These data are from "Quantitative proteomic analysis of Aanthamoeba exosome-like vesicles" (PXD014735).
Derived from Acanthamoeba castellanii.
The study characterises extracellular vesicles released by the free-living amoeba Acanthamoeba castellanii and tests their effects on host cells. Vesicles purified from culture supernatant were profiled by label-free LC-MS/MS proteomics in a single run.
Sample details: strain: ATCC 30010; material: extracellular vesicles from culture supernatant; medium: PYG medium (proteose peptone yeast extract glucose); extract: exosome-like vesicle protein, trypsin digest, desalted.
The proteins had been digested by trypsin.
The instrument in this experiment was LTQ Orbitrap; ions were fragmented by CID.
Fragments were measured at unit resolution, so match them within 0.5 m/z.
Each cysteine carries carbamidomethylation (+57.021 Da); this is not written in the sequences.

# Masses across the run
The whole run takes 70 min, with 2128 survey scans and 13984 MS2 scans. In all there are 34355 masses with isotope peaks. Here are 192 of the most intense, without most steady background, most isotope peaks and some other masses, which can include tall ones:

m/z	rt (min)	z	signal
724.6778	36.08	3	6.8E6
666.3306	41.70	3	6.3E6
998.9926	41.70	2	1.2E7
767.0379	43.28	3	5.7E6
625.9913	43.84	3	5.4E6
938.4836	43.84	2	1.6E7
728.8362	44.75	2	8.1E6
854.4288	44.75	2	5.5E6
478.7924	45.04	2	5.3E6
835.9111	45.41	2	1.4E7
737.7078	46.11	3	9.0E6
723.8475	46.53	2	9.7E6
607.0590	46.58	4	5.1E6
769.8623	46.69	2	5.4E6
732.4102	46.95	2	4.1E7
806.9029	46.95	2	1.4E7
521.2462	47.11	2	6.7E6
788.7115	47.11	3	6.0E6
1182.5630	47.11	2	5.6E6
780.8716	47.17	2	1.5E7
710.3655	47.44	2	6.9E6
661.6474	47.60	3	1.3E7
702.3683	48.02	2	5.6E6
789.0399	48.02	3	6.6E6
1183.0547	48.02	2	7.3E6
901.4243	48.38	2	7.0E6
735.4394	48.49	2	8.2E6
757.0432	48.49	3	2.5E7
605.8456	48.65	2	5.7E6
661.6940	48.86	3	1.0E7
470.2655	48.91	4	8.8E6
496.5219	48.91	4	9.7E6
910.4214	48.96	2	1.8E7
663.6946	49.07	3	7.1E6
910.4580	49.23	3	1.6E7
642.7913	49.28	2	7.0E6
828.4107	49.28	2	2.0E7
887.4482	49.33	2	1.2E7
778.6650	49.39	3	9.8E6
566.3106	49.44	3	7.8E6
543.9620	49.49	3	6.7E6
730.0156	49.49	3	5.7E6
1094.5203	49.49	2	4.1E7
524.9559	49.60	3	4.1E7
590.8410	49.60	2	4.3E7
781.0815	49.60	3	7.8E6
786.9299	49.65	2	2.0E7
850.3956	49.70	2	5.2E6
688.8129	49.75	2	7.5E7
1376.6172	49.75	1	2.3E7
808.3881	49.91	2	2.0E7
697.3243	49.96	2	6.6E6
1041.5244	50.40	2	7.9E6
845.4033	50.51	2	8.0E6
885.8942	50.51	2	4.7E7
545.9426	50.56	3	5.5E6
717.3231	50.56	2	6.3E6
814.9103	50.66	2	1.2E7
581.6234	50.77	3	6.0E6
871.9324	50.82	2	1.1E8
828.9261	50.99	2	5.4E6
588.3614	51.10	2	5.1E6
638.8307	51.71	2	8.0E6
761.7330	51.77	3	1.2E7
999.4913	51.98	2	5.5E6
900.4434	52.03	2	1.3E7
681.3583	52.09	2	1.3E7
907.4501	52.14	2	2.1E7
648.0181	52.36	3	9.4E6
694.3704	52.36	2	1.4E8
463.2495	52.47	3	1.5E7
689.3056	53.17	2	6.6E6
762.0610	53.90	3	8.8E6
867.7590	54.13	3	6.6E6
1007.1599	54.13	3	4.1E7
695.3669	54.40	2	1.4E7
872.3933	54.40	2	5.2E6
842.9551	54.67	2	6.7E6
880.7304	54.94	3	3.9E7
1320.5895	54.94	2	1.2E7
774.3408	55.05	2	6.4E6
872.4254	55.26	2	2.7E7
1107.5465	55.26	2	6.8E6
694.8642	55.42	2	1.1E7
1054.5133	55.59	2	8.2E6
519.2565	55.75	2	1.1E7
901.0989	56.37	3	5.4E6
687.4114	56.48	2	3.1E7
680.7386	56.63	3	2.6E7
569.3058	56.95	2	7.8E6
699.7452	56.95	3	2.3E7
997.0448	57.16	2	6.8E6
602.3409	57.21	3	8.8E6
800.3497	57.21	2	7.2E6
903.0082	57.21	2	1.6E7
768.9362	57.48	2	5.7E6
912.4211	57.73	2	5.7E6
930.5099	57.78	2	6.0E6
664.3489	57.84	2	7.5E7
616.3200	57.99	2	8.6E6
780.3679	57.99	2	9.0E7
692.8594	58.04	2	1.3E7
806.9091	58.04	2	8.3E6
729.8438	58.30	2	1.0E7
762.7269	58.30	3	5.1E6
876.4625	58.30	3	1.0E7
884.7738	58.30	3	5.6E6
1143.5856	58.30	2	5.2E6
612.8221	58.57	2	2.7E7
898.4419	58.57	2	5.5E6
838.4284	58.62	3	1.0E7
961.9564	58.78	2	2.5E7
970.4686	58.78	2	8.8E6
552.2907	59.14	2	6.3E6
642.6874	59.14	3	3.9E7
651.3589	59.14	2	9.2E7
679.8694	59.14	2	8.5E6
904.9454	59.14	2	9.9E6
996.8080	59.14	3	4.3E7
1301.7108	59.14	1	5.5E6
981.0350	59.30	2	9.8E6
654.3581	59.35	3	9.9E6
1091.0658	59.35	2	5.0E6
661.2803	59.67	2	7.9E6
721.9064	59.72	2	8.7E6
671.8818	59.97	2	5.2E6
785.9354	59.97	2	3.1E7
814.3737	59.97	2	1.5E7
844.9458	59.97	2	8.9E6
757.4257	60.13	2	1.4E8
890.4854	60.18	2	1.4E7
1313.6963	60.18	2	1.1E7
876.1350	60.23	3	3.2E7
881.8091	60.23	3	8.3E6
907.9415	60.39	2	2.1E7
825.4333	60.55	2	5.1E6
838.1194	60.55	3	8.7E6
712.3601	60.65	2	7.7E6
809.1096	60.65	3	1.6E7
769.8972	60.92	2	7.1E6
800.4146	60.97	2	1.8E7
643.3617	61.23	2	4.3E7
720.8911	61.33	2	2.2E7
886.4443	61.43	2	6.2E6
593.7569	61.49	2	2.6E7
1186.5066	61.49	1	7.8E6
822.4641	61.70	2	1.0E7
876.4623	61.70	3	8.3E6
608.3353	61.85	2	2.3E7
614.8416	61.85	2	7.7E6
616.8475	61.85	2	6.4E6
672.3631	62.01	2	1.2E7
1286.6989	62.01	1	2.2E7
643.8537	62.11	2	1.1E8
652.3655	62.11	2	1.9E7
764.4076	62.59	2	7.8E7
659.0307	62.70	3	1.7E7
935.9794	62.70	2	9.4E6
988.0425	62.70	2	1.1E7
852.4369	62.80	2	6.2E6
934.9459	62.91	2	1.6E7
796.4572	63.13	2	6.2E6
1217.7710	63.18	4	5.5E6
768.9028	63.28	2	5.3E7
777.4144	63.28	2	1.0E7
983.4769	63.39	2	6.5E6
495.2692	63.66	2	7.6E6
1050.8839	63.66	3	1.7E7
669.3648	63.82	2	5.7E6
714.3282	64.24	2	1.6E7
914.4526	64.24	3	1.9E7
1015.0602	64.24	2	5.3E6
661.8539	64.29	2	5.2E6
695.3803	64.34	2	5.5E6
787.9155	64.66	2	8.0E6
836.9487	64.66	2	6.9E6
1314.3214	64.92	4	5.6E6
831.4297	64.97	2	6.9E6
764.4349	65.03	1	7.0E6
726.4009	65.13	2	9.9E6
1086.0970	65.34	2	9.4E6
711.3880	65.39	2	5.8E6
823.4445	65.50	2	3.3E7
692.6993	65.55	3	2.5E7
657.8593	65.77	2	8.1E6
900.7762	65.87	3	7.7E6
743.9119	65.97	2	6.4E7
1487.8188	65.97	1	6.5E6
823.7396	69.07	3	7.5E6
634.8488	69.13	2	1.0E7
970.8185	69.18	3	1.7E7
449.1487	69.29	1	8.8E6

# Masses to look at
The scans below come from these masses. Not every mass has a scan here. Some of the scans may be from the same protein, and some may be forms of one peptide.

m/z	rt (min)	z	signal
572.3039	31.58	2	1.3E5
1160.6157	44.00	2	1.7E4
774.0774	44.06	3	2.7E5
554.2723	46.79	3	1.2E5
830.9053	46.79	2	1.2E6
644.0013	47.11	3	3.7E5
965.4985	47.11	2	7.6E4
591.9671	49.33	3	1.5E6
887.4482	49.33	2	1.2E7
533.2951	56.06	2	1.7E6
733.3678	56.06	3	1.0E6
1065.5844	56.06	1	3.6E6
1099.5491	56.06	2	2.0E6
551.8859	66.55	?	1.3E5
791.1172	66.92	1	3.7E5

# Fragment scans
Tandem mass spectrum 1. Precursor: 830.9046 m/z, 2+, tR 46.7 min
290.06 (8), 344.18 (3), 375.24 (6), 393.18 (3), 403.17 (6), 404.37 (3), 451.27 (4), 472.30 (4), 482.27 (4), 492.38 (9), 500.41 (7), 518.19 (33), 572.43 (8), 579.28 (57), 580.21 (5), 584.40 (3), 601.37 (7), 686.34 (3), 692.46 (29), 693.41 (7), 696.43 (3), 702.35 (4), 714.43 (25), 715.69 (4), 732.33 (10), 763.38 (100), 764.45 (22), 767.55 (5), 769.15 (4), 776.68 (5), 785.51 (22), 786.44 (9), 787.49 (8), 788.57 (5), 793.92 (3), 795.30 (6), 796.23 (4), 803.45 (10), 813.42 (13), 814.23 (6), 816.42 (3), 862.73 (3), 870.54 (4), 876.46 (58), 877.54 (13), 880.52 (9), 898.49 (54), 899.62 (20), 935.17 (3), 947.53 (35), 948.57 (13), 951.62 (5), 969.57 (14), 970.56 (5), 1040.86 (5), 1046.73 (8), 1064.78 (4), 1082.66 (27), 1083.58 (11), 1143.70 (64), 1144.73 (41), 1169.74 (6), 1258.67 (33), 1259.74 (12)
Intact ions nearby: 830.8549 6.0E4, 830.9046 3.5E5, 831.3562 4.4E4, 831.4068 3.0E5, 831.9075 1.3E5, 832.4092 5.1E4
Explained peaks:
- b3+, 290.06
- a4+, 375.24
- b4+, 403.17
- y4+, 492.38
- b5+, 518.19
- y11++, 572.43
- y5+, 579.28
- y5+ M+1, 580.21
- a7+, 686.34
- y6+, 692.46
- y6+ M+1, 693.41
- b7-H2O+, 696.43
- b7+, 714.43
- y7+, 763.38
- y7+ M+1, 764.45
- b8-H2O+, 767.55
- b8+, 785.51
- b8+ M+1, 786.44
- a9+, 870.54
- y8+, 876.46
- y8+ M+1, 877.54
- b9-H2O+, 880.52
- b9+, 898.49
- b9+ M+1, 899.62
- y9+, 947.53
- y9+ M+1, 948.57
- b10-H2O+, 951.62
- b10+, 969.57
- b10+ M+1, 970.56
- y10+, 1046.73
- b11+, 1082.66
- b11+ M+1, 1083.58
- y11+, 1143.70
- y11+ M+1, 1144.73
- b12+, 1169.74
- y12+, 1258.67
- y12+ M+1, 1259.74
Rank 1: SSDIDPVAIAISDDSR
Conf.: 99%
Source protein: Leucine-binding protein domain-containing protein (ACA1_279470, L8H749)

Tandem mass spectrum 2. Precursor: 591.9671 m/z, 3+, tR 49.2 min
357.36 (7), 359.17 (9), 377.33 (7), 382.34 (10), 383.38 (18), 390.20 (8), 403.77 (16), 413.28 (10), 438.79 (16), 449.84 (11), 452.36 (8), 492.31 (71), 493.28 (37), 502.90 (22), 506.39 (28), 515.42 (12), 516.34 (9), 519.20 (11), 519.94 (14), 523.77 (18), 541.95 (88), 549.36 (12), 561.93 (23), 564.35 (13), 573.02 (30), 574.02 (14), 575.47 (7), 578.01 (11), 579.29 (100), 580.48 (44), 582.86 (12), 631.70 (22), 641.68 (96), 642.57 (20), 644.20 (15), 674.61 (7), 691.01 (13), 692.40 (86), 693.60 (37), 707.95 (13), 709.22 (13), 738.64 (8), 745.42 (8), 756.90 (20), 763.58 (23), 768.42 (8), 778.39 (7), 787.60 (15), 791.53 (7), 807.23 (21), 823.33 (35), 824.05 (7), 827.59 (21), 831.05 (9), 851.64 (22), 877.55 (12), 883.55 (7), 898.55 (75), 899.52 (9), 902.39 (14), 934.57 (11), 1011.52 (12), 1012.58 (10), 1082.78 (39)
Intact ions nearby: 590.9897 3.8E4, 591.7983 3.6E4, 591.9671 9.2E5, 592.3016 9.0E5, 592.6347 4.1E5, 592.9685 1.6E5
Relative to scan 1, the neutral mass is about 113.08 Da heavier. Shared peaks include that scan's y4+, y5+, y6+ and y7+. Moved by the same mass: that scan's b7+ to 827.59 (b8+ here), b8+ to 898.55 (b9+ here), b9+ to 1011.52 (b10+ here), b10+ to 1082.78 (b11+ here).
Explained peaks:
- y3+, 377.33
- y8++, 438.79
- b9++, 449.84
- y4+, 492.31
- b10++, 506.39
- y10++, 523.77
- b11++, 541.95
- y5+, 579.29
- y5+ M+1, 580.48
- b13++, 641.68
- y6-H2O+, 674.61
- y6+, 692.40
- y6+ M+1, 693.60
- y7-H2O+, 745.42
- y7+, 763.58
- y15++, 787.60
- b16-H2O++, 791.53
- b8+, 827.59
- y16++, 831.05
- b9+, 898.55
- b9+ M+1, 899.52
- b10+, 1011.52
- b11+, 1082.78
Rank 1: LSSDIDPVAIAISDDSR
Conf.: 99%
Source protein: Leucine-binding protein domain-containing protein (ACA1_279470, L8H749)

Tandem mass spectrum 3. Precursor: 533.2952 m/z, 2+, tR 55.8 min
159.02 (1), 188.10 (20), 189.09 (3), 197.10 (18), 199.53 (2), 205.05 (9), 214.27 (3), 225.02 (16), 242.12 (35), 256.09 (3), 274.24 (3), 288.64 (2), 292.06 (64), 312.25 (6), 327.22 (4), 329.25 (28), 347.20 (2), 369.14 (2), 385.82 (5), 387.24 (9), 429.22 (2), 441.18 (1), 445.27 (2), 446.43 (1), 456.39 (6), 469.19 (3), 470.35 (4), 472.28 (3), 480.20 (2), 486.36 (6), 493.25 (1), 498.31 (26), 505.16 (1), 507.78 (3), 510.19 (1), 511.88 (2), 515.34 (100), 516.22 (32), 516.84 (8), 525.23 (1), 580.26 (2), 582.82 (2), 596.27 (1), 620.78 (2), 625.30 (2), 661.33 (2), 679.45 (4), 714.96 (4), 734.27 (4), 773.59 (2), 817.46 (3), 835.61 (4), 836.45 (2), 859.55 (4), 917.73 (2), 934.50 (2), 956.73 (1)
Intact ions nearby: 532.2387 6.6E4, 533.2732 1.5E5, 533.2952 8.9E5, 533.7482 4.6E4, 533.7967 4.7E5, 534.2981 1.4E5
Explained peaks:
- y3-H2O+, 312.25
- y4+, 387.24
- y5+, 486.36
- b5+, 580.26
- b6+, 679.45
- b8-H2O+, 817.46
- b8+, 835.61
- b8+ M+1, 836.45
- b9+, 934.50
Rank 1: TTEFTVGVVI
Conf.: 85%
Also possible: another sequence or form (15%)
Source protein: Leucine-binding protein domain-containing protein (ACA1_279470, L8H749)

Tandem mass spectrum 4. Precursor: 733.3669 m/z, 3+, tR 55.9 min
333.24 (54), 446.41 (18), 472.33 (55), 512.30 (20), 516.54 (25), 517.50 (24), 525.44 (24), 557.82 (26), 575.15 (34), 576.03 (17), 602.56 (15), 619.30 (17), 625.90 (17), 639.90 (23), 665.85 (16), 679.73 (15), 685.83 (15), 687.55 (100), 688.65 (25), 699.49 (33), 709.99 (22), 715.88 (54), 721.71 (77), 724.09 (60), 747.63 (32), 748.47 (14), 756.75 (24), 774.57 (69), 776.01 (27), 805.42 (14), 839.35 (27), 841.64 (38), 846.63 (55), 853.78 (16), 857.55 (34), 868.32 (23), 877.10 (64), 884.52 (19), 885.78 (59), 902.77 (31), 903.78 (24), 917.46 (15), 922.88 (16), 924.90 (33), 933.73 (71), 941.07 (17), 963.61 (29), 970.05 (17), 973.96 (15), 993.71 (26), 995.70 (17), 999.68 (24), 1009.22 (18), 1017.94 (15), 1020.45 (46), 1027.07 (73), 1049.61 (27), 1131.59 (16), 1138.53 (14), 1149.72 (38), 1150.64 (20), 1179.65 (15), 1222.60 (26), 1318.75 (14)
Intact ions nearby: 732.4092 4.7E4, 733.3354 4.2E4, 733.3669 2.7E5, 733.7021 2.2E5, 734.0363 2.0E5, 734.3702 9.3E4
Explained peaks:
- y2+, 333.24
- y3+, 446.41
- y9++, 525.44
- b12++, 575.15
- b13-H2O++, 639.90
- y6+, 687.55
- y6+ M+1, 688.65
- b15-H2O++, 747.63
- b15++, 756.75
- y7+, 774.57
- b16-H2O++, 776.01
- b17++, 841.64
- b10+, 857.55
- b18++, 877.10
- y8+, 902.77
- b19++, 933.73
- y19++, 999.68
- b11+, 1020.45
- y9+, 1049.61
- b12-H2O+, 1131.59
- b12+, 1149.72
- b12+ M+1, 1150.64
Rank 1: SLTGAGNANAYEFQSGLAIWK
Conf.: 99%
Source protein: Leucine-binding protein domain-containing protein (ACA1_279470, L8H749)

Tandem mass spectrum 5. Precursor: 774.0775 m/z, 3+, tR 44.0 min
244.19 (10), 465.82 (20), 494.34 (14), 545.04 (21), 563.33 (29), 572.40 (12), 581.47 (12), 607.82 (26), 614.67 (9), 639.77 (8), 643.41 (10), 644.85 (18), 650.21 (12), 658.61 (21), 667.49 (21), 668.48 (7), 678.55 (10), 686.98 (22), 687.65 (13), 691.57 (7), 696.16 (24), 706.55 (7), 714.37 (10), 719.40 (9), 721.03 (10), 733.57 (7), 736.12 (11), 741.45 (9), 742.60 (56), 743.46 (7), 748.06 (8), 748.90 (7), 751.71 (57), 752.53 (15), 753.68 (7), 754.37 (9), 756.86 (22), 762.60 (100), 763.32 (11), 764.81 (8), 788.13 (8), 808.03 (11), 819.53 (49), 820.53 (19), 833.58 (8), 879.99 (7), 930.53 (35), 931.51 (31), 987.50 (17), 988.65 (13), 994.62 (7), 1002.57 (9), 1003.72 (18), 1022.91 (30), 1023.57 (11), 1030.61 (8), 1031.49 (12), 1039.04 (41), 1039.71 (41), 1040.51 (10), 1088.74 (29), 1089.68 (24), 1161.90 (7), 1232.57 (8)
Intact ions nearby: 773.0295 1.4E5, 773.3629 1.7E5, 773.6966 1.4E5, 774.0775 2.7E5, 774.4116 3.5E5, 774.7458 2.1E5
Explained peaks:
- y2+, 244.19
- y9++, 465.82
- y10++, 494.34
- y11++, 545.04
- y5+, 563.33
- b11++, 581.47
- b12-H2O++, 607.82
- y14-H2O++, 643.41
- b13-H2O++, 658.61
- b13++, 667.49
- b14-H2O++, 686.98
- b14++, 696.16
- b6+, 706.55
- y7+, 719.40
- y16-H2O++, 742.60
- y16++, 751.71
- y17++, 808.03
- b7+, 819.53
- b7+ M+1, 820.53
- y8+, 833.58
- y9+, 930.53
- y10+, 987.50
- y10+ M+1, 988.65
- b20-H2O++, 994.62
- b20++, 1003.72
- y21++, 1022.91
- b21++, 1039.04
- y11+, 1088.74
- y11+ M+1, 1089.68
- b12+, 1232.57
Rank 1: KFTTEVIPTGSATGPNGVTFAPK
Conf.: 99%
Source protein: Leucine-binding protein domain-containing protein (ACA1_279470, L8H749)

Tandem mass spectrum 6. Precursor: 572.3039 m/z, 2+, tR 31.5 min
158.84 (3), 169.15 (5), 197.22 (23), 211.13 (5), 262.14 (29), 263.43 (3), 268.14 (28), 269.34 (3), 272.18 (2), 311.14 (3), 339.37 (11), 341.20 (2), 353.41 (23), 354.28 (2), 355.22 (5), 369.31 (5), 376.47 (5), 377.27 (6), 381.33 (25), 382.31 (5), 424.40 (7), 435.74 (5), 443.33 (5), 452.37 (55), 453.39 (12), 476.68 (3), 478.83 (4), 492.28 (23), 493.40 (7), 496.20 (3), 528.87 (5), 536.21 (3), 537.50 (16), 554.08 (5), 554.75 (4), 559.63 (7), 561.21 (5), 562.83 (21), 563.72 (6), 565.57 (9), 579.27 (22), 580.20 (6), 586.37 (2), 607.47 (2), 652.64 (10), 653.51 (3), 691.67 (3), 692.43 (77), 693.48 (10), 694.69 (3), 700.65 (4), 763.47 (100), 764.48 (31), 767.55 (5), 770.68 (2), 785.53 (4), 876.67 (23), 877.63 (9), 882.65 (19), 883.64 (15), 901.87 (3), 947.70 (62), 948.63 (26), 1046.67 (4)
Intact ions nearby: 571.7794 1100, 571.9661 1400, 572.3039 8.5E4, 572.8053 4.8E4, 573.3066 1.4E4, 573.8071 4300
Against scan 1, this peptide measures about 517.20 Da lighter. Recurring here: scan 1's y4+, y5+, y6+, y7+, y8+, y9+ and y10+. Shifted by that mass: scan 1's b7+ to 197.22 (b2+ here), b8+ to 268.14 (b3+ here), b9+ to 381.33 (b4+ here), b10+ to 452.37 (b5+ here), b11+ to 565.57 (b6+ here).
Explained peaks:
- a2+, 169.15
- b2+, 197.22
- y2+, 262.14
- b3+, 268.14
- a4+, 353.41
- y3+, 377.27
- b4+, 381.33
- a5+, 424.40
- b5+, 452.37
- b5+ M+1, 453.39
- y4+, 492.28
- y4+ M+1, 493.40
- a6+, 537.50
- b6+, 565.57
- y5+, 579.27
- y5+ M+1, 580.20
- b7+, 652.64
- b7+ M+1, 653.51
- y6+, 692.43
- y6+ M+1, 693.48
- y7+, 763.47
- y7+ M+1, 764.48
- b8+, 767.55
- y8+, 876.67
- y8+ M+1, 877.63
- b9+, 882.65
- y9+, 947.70
- y9+ M+1, 948.63
- y10+, 1046.67
Rank 1: PVAIAISDDSR
Conf.: 99%
Source protein: Leucine-binding protein domain-containing protein (ACA1_279470, L8H749)

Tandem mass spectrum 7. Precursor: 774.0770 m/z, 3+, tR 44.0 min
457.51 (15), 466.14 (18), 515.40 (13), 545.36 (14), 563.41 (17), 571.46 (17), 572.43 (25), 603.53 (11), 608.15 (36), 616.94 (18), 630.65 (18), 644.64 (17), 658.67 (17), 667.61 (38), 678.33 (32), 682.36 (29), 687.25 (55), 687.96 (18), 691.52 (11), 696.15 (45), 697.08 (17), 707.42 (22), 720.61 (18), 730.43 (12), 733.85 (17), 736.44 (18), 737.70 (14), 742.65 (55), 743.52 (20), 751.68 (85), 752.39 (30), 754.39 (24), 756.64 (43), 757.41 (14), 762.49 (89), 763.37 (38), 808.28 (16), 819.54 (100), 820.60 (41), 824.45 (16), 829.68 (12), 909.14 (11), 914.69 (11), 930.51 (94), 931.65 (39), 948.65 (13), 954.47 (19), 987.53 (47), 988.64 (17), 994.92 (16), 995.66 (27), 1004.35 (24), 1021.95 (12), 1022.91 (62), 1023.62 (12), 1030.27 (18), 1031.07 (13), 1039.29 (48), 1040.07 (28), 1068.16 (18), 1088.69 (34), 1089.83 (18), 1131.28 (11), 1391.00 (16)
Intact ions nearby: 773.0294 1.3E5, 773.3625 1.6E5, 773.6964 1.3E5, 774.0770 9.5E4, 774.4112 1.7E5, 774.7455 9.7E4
Same precursor as scan 5 and at about the same time. The peaks in common include that scan's b21++, y5+, y9+, y10+, y11+, y16++, y17++ and y21++.
Explained peaks:
- y5+, 563.41
- b12++, 616.94
- b13++, 667.61
- b14++, 696.15
- y16++, 751.68
- y17++, 808.28
- b7+, 819.54
- b7+ M+1, 820.60
- y9+, 930.51
- y9+ M+1, 931.65
- y10+, 987.53
- y10+ M+1, 988.64
- y21++, 1022.91
- b21-H2O++, 1030.27
- b21++, 1039.29
- y11+, 1088.69
- y11+ M+1, 1089.83
Rank 1: KFTTEVIPTGSATGPNGVTFAPK
Conf.: 90%
Source protein: Leucine-binding protein domain-containing protein (ACA1_279470, L8H749)

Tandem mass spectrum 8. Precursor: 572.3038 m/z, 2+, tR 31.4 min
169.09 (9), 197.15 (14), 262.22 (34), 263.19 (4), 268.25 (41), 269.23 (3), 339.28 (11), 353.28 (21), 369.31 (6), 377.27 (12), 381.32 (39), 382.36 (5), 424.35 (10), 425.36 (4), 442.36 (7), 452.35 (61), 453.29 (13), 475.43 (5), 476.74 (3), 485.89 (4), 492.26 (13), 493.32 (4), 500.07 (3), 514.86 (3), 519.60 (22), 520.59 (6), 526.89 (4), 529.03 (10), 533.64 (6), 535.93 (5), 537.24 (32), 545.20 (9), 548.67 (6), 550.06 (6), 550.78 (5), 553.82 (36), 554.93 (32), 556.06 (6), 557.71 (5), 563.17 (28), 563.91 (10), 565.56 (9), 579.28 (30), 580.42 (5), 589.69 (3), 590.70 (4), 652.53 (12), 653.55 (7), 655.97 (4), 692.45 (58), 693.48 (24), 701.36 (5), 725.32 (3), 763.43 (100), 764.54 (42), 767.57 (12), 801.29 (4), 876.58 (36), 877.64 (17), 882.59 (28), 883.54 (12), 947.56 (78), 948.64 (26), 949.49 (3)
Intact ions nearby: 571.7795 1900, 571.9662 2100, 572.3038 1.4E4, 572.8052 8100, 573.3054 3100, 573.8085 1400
The same precursor as scan 6 and at about the same time. Recurring here: that scan's y2+, y3+, y4+, y5+, y6+, y7+, y8+ and y9+.
Explained peaks:
- a2+, 169.09
- b2+, 197.15
- y2+, 262.22
- b3+, 268.25
- a4+, 353.28
- y3+, 377.27
- b4+, 381.32
- a5+, 424.35
- b5+, 452.35
- b5+ M+1, 453.29
- y4+, 492.26
- y4+ M+1, 493.32
- parent-H2O++, 563.17
- b6+, 565.56
- y5+, 579.28
- y5+ M+1, 580.42
- b7+, 652.53
- b7+ M+1, 653.55
- y6+, 692.45
- y6+ M+1, 693.48
- y7+, 763.43
- y7+ M+1, 764.54
- b8+, 767.57
- y8+, 876.58
- y8+ M+1, 877.64
- b9+, 882.59
- b9+ M+1, 883.54
- y9+, 947.56
- y9+ M+1, 948.64
Rank 1: PVAIAISDDSR
Conf.: 99%
Source protein: Leucine-binding protein domain-containing protein (ACA1_279470, L8H749)

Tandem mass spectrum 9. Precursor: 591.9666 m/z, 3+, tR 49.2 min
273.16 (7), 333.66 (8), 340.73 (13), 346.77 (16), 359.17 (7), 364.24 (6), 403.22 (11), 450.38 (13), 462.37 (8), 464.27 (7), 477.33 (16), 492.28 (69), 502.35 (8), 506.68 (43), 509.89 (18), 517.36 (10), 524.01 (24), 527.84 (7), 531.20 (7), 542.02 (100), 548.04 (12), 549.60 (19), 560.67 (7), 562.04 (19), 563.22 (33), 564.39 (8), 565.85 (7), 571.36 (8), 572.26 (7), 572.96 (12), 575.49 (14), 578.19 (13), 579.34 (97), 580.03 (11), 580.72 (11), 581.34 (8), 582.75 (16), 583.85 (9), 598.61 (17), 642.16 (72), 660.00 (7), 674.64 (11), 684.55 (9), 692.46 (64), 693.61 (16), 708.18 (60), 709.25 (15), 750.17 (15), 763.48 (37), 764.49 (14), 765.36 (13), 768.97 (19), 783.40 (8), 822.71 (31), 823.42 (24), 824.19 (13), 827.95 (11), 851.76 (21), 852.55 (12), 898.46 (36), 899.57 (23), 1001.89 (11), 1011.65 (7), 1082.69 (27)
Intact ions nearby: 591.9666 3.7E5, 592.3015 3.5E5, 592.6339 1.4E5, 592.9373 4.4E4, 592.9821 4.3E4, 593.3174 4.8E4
The same precursor as scan 2 and at about the same time. Shared peaks include that scan's b11+, b11++, b13++, y4+, y5+, y6+, y7+ and y10++.
Explained peaks:
- y6++, 346.77
- y3-H2O+, 359.17
- b4+, 403.22
- y4+, 492.28
- b10++, 506.68
- y10++, 524.01
- b11++, 542.02
- y5+, 579.34
- b12++, 598.61
- b13++, 642.16
- y6+, 692.46
- y6+ M+1, 693.61
- y7+, 763.48
- y7+ M+1, 764.49
- b9+, 898.46
- b9+ M+1, 899.57
- b10+, 1011.65
- b11+, 1082.69
Rank 1: LSSDIDPVAIAISDDSR
Conf.: 99%
Source protein: Leucine-binding protein domain-containing protein (ACA1_279470, L8H749)

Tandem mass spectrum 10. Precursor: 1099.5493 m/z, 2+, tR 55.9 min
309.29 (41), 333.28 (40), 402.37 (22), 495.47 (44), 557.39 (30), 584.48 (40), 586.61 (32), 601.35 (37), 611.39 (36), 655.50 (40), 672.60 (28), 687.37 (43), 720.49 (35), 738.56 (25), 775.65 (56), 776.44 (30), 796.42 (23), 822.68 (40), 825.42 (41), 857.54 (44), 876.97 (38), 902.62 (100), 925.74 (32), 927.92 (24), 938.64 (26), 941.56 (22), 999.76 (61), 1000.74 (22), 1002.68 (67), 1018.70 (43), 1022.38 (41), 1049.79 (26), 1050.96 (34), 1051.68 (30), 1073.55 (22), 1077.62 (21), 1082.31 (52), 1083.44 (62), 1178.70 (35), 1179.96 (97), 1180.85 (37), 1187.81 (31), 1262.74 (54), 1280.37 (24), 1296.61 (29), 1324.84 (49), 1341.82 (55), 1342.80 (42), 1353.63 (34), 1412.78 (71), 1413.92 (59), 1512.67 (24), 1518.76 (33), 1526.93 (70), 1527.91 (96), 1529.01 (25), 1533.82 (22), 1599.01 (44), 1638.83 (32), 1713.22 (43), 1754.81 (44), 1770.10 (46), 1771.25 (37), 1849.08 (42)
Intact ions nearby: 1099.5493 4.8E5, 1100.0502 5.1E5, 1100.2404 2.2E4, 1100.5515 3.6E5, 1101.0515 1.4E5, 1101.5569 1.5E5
Same neutral mass as scan 4, in a different charge state and at about the same time. Shared peaks include that scan's b10+, y2+, y6+, y8+, y9+ and y19++.
Explained peaks:
- y2+, 333.28
- a5+, 402.37
- b7+, 601.35
- b8+, 672.60
- y6+, 687.37
- b10+, 857.54
- y8+, 902.62
- y19++, 999.76
- y9+, 1049.79
- y10+, 1178.70
- b13+, 1296.61
- y11+, 1341.82
- y11+ M+1, 1342.80
- y12+, 1412.78
- y12+ M+1, 1413.92
- y13+, 1526.93
Rank 1: SLTGAGNANAYEFQSGLAIWK
Conf.: 99%
Source protein: Leucine-binding protein domain-containing protein (ACA1_279470, L8H749)

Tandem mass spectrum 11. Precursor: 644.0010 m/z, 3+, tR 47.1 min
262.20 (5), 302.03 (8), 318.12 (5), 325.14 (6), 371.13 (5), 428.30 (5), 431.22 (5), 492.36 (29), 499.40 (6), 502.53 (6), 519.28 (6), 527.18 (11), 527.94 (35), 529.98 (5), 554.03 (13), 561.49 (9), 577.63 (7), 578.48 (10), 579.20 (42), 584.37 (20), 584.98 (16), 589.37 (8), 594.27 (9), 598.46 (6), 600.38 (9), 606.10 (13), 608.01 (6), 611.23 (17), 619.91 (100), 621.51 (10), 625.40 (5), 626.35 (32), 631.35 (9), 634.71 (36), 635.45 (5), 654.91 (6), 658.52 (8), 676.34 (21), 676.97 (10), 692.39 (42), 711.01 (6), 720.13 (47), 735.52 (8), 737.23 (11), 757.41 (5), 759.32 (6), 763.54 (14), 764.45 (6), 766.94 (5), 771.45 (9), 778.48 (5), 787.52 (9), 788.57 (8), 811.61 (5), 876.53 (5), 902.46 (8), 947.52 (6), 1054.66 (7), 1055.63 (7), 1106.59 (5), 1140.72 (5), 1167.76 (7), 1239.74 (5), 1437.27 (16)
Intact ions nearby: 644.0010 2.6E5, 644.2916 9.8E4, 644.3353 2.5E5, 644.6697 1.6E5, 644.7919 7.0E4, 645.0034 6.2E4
Against scan 2, the neutral mass is about 156.10 Da heavier. Recurring here: that scan's y4+, y5+, y6+ and y7+. Moved by the same mass, divided by the ion's charge: that scan's b9+ to 1054.66 (b10+ here), b9++ to 527.94 (b10++ here), b10+ to 1167.76 (b11+ here), b10++ to 584.37 (b11++ here), b11++ to 619.91 (b12++ here).
Explained peaks:
- y2+, 262.20
- y4+, 492.36
- b10++, 527.94
- y5+, 579.20
- b11++, 584.37
- b12-H2O++, 611.23
- b12++, 619.91
- b13++, 676.34
- y6+, 692.39
- b14-H2O++, 711.01
- b14++, 720.13
- y7+, 763.54
- y7+ M+1, 764.45
- y15-H2O++, 778.48
- b7+ or y15++, 787.52
- y8+, 876.53
- y9+, 947.52
- b10+, 1054.66
- b11+, 1167.76
Rank 1: RLSSDIDPVAIAISDDSR
Conf.: 90%
Source protein: Leucine-binding protein domain-containing protein (ACA1_279470, L8H749)

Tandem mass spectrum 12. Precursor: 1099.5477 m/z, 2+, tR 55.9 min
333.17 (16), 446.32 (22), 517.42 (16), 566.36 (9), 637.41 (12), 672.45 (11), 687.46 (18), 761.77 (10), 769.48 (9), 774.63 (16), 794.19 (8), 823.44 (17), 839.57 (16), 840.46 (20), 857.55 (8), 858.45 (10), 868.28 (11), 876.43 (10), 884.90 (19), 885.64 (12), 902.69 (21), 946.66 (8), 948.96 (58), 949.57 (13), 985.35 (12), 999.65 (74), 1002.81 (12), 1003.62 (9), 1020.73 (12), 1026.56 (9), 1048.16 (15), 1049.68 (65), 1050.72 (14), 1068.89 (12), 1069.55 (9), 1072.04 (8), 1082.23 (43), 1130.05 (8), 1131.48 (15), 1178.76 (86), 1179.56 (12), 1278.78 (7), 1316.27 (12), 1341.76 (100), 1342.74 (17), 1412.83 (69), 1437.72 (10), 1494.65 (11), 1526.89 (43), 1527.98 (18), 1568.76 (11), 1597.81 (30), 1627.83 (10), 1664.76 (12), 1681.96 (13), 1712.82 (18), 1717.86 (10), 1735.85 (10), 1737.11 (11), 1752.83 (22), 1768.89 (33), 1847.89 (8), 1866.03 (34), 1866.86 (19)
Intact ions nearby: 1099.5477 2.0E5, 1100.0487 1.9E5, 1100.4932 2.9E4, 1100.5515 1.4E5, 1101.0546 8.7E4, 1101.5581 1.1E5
The same neutral mass as scan 4, at another charge and at about the same time. Shared peaks include scan 4's b10+, y2+, y3+, y6+, y7+, y8+, y9+ and y19++.
Explained peaks:
- y2+, 333.17
- y3+, 446.32
- y4+, 517.42
- b8+, 672.45
- y6+, 687.46
- b9-NH3+, 769.48
- y7+, 774.63
- b10-H2O+, 839.57
- b10-NH3+, 840.46
- b10+, 857.55
- y8+, 902.69
- y18++, 948.96
- y19++, 999.65
- y9+, 1049.68
- y9+ M+1, 1050.72
- y10+, 1178.76
- b13-H2O+, 1278.78
- y11+, 1341.76
- y11+ M+1, 1342.74
- y12+, 1412.83
- b15-NH3+, 1494.65
- y13+, 1526.89
- y13+ M+1, 1527.98
- b16+, 1568.76
- y14+, 1597.81
- b17-NH3+, 1664.76
- b17+, 1681.96
- b18-NH3+, 1735.85
- b18+, 1752.83
- y16+, 1768.89
- b19-H2O+, 1847.89
- b19+, 1866.03
- b19+ M+1, 1866.86
Rank 1: SLTGAGNANAYEFQSGLAIWK
Conf.: 99%
Source protein: Leucine-binding protein domain-containing protein (ACA1_279470, L8H749)

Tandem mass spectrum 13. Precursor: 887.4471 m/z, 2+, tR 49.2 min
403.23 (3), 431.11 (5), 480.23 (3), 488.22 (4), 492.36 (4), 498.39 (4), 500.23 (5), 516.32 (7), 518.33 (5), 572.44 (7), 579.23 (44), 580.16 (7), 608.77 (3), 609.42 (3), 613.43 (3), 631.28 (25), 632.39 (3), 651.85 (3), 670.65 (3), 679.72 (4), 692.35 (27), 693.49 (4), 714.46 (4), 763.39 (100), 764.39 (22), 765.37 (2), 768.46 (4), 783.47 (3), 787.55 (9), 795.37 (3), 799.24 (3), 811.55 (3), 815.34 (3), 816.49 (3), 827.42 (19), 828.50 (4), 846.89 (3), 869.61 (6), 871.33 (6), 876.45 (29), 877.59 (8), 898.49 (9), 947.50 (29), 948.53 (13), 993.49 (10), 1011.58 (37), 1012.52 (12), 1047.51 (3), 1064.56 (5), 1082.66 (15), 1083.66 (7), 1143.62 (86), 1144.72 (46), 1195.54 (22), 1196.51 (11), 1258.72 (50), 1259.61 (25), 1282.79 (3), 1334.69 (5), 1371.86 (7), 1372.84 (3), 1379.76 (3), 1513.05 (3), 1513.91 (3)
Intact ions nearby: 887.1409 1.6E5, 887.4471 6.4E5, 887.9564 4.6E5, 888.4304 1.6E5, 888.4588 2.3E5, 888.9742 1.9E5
Same neutral mass as scan 2, at another charge and at about the same time. Recurring here: scan 2's b9+, b10+, b11+, y4+, y5+, y6+, y7+ and y15++.
Explained peaks:
- b4+, 403.23
- a5+, 488.22
- y4+, 492.36
- b5-H2O+, 498.39
- b5+, 516.32
- y11++, 572.44
- y5+, 579.23
- y5+ M+1, 580.16
- b6-H2O+, 613.43
- b6+, 631.28
- b6+ M+1, 632.39
- y6+, 692.35
- y6+ M+1, 693.49
- y7+, 763.39
- y7+ M+1, 764.39
- y15++, 787.55
- b8+, 827.42
- b8+ M+1, 828.50
- y8+, 876.45
- y8+ M+1, 877.59
- b9+, 898.49
- y9+, 947.50
- y9+ M+1, 948.53
- b10-H2O+, 993.49
- b10+, 1011.58
- b10+ M+1, 1012.52
- b11-H2O+, 1064.56
- b11+, 1082.66
- b11+ M+1, 1083.66
- y11+, 1143.62
- y11+ M+1, 1144.72
- b12+, 1195.54
- b12+ M+1, 1196.51
- y12+, 1258.72
- y12+ M+1, 1259.61
- b13+, 1282.79
- y13+, 1371.86
- y13+ M+1, 1372.84
- b14-H2O+, 1379.76
Rank 1: LSSDIDPVAIAISDDSR
Conf.: 99%
Source protein: Leucine-binding protein domain-containing protein (ACA1_279470, L8H749)

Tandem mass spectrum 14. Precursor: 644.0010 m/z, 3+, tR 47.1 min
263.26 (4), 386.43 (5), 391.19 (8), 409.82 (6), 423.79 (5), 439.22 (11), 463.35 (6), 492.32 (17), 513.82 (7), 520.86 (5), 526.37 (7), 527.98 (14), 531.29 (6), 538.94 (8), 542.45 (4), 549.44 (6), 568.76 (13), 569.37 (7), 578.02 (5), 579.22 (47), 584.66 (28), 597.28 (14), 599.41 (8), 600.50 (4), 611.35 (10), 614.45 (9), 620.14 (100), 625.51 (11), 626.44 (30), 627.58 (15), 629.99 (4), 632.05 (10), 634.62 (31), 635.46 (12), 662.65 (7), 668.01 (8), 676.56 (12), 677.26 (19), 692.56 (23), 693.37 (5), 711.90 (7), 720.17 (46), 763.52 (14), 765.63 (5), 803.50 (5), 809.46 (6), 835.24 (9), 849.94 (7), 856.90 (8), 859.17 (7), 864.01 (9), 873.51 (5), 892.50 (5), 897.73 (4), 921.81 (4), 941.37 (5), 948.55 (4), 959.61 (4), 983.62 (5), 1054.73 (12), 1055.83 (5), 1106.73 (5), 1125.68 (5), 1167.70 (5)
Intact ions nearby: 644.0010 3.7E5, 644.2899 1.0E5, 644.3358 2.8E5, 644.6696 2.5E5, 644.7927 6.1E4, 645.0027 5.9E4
Same precursor as scan 11 and at about the same time. The peaks in common include scan 11's b11++, b12++, b13++, b14++, y4+, y5+, y6+ and y7+.
Explained peaks:
- y4+, 492.32
- b10++, 527.98
- b5-NH3+, 542.45
- y5+, 579.22
- b11++, 584.66
- b12++, 620.14
- y12++, 629.99
- b13++, 676.56
- y6+, 692.56
- y6+ M+1, 693.37
- b14++, 720.17
- y7+, 763.52
- b16++, 835.24
- b9+, 983.62
- b10+, 1054.73
- b10+ M+1, 1055.83
- y11-H2O+, 1125.68
- b11+, 1167.70
Rank 1: RLSSDIDPVAIAISDDSR
Conf.: 90%
Source protein: Leucine-binding protein domain-containing protein (ACA1_279470, L8H749)

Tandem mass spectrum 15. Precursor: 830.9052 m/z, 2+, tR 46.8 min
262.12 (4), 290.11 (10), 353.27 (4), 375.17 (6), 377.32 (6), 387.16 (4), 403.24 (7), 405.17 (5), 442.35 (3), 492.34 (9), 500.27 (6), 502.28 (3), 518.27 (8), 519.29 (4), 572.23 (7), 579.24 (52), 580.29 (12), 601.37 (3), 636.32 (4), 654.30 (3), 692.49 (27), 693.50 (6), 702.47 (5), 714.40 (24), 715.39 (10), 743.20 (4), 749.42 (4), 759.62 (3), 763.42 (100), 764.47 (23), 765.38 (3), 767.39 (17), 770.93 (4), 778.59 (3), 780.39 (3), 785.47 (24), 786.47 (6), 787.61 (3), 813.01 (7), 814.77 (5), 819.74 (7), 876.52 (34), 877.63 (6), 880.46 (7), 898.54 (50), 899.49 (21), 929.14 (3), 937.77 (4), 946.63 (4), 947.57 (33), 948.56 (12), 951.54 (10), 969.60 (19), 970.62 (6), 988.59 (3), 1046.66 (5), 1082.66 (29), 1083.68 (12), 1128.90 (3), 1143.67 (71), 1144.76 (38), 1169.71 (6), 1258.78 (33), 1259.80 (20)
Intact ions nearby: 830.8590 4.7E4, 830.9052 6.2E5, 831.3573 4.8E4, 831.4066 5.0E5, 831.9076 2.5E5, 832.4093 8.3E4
Same precursor as scan 1 and at about the same time. The peaks in common include that scan's y5+, y6+, y7+, y8+, y9+, y10+, y11+ and y12+.
Explained peaks:
- b3+, 290.11
- a4+, 375.17
- y3+, 377.32
- b4+, 403.24
- y4+, 492.34
- b5-H2O+, 500.27
- b5+, 518.27
- y5+, 579.24
- y5+ M+1, 580.29
- y6+, 692.49
- y6+ M+1, 693.50
- b7+, 714.40
- b7+ M+1, 715.39
- y7+, 763.42
- y7+ M+1, 764.47
- b8-H2O+, 767.39
- b8+, 785.47
- b8+ M+1, 786.47
- y8+, 876.52
- y8+ M+1, 877.63
- b9-H2O+, 880.46
- b9+, 898.54
- b9+ M+1, 899.49
- y9+, 947.57
- y9+ M+1, 948.56
- b10-H2O+, 951.54
- b10+, 969.60
- b10+ M+1, 970.62
- y10+, 1046.66
- b11+, 1082.66
- b11+ M+1, 1083.68
- y11+, 1143.67
- y11+ M+1, 1144.76
- b12+, 1169.71
- y12+, 1258.78
- y12+ M+1, 1259.80
Rank 1: SSDIDPVAIAISDDSR
Conf.: 99%
Source protein: Leucine-binding protein domain-containing protein (ACA1_279470, L8H749)

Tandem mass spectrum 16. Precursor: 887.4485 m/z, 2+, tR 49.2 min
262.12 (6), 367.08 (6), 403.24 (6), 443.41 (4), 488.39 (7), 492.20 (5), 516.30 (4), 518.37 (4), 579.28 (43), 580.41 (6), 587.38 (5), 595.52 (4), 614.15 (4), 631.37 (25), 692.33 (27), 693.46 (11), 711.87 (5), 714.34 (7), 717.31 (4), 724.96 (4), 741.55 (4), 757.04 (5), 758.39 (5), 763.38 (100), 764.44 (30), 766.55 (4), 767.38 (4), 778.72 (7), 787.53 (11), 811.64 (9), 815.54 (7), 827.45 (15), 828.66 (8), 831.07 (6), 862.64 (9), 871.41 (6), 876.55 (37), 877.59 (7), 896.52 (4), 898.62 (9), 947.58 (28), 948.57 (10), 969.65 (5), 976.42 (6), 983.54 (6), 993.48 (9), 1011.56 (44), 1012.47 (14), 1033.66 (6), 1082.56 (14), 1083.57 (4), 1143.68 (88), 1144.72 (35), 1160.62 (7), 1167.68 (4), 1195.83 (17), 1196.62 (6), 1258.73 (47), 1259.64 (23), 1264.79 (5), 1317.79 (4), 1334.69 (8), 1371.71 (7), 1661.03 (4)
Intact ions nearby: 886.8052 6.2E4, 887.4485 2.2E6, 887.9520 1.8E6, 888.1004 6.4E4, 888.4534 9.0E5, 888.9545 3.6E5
The same precursor as scan 13 and at about the same time. Shared peaks include scan 13's y6+, y7+, y8+, y9+, y11+, y12+, y13+ and y15++.
Explained peaks:
- y2+, 262.12
- b4+, 403.24
- a5+, 488.39
- y4+, 492.20
- b5+, 516.30
- y5+, 579.28
- y5+ M+1, 580.41
- b6+, 631.37
- y6+, 692.33
- y6+ M+1, 693.46
- y7+, 763.38
- y7+ M+1, 764.44
- y15++, 787.53
- b8+, 827.45
- y16++, 831.07
- y8+, 876.55
- y8+ M+1, 877.59
- b9+, 898.62
- y9+, 947.58
- y9+ M+1, 948.57
- a10+, 983.54
- b10-H2O+, 993.48
- b10+, 1011.56
- b10+ M+1, 1012.47
- b11+, 1082.56
- b11+ M+1, 1083.57
- y11+, 1143.68
- y11+ M+1, 1144.72
- a12+, 1167.68
- b12+, 1195.83
- y12+, 1258.73
- y12+ M+1, 1259.64
- b13-H2O+, 1264.79
- y13+, 1371.71
Rank 1: LSSDIDPVAIAISDDSR
Conf.: 99%
Source protein: Leucine-binding protein domain-containing protein (ACA1_279470, L8H749)

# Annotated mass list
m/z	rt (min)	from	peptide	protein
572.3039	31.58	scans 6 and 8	PVAIAISDDSR	Leucine-binding protein domain-containing protein (L8H749)
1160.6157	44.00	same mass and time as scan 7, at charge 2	KFTTEVIPTGSATGPNGVTFAPK	Leucine-binding protein domain-containing protein (L8H749)
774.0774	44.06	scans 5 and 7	KFTTEVIPTGSATGPNGVTFAPK	Leucine-binding protein domain-containing protein (L8H749)
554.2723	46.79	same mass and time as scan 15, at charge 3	SSDIDPVAIAISDDSR	Leucine-binding protein domain-containing protein (L8H749)
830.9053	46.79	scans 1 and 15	SSDIDPVAIAISDDSR	Leucine-binding protein domain-containing protein (L8H749)
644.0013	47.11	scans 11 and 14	RLSSDIDPVAIAISDDSR	Leucine-binding protein domain-containing protein (L8H749)
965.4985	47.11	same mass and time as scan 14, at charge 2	RLSSDIDPVAIAISDDSR	Leucine-binding protein domain-containing protein (L8H749)
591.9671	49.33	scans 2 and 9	LSSDIDPVAIAISDDSR	Leucine-binding protein domain-containing protein (L8H749)
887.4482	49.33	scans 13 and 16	LSSDIDPVAIAISDDSR	Leucine-binding protein domain-containing protein (L8H749)
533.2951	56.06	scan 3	TTEFTVGVVI	Leucine-binding protein domain-containing protein (L8H749)
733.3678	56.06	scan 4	SLTGAGNANAYEFQSGLAIWK	Leucine-binding protein domain-containing protein (L8H749)
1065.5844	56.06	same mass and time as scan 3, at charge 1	TTEFTVGVVI	Leucine-binding protein domain-containing protein (L8H749)
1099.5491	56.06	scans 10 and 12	SLTGAGNANAYEFQSGLAIWK	Leucine-binding protein domain-containing protein (L8H749)
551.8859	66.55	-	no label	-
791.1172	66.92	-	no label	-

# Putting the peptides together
- Scans 1, 2, 3, 4, 5, 6, 7, 8, 9, 10, 11, 12, 13, 14, 15 and 16: 7 peptides of Leucine-binding protein domain-containing protein (ACA1_279470, L8H749). These scans cover residues 301-318, 337-359 and 365-395 of its 586 residues.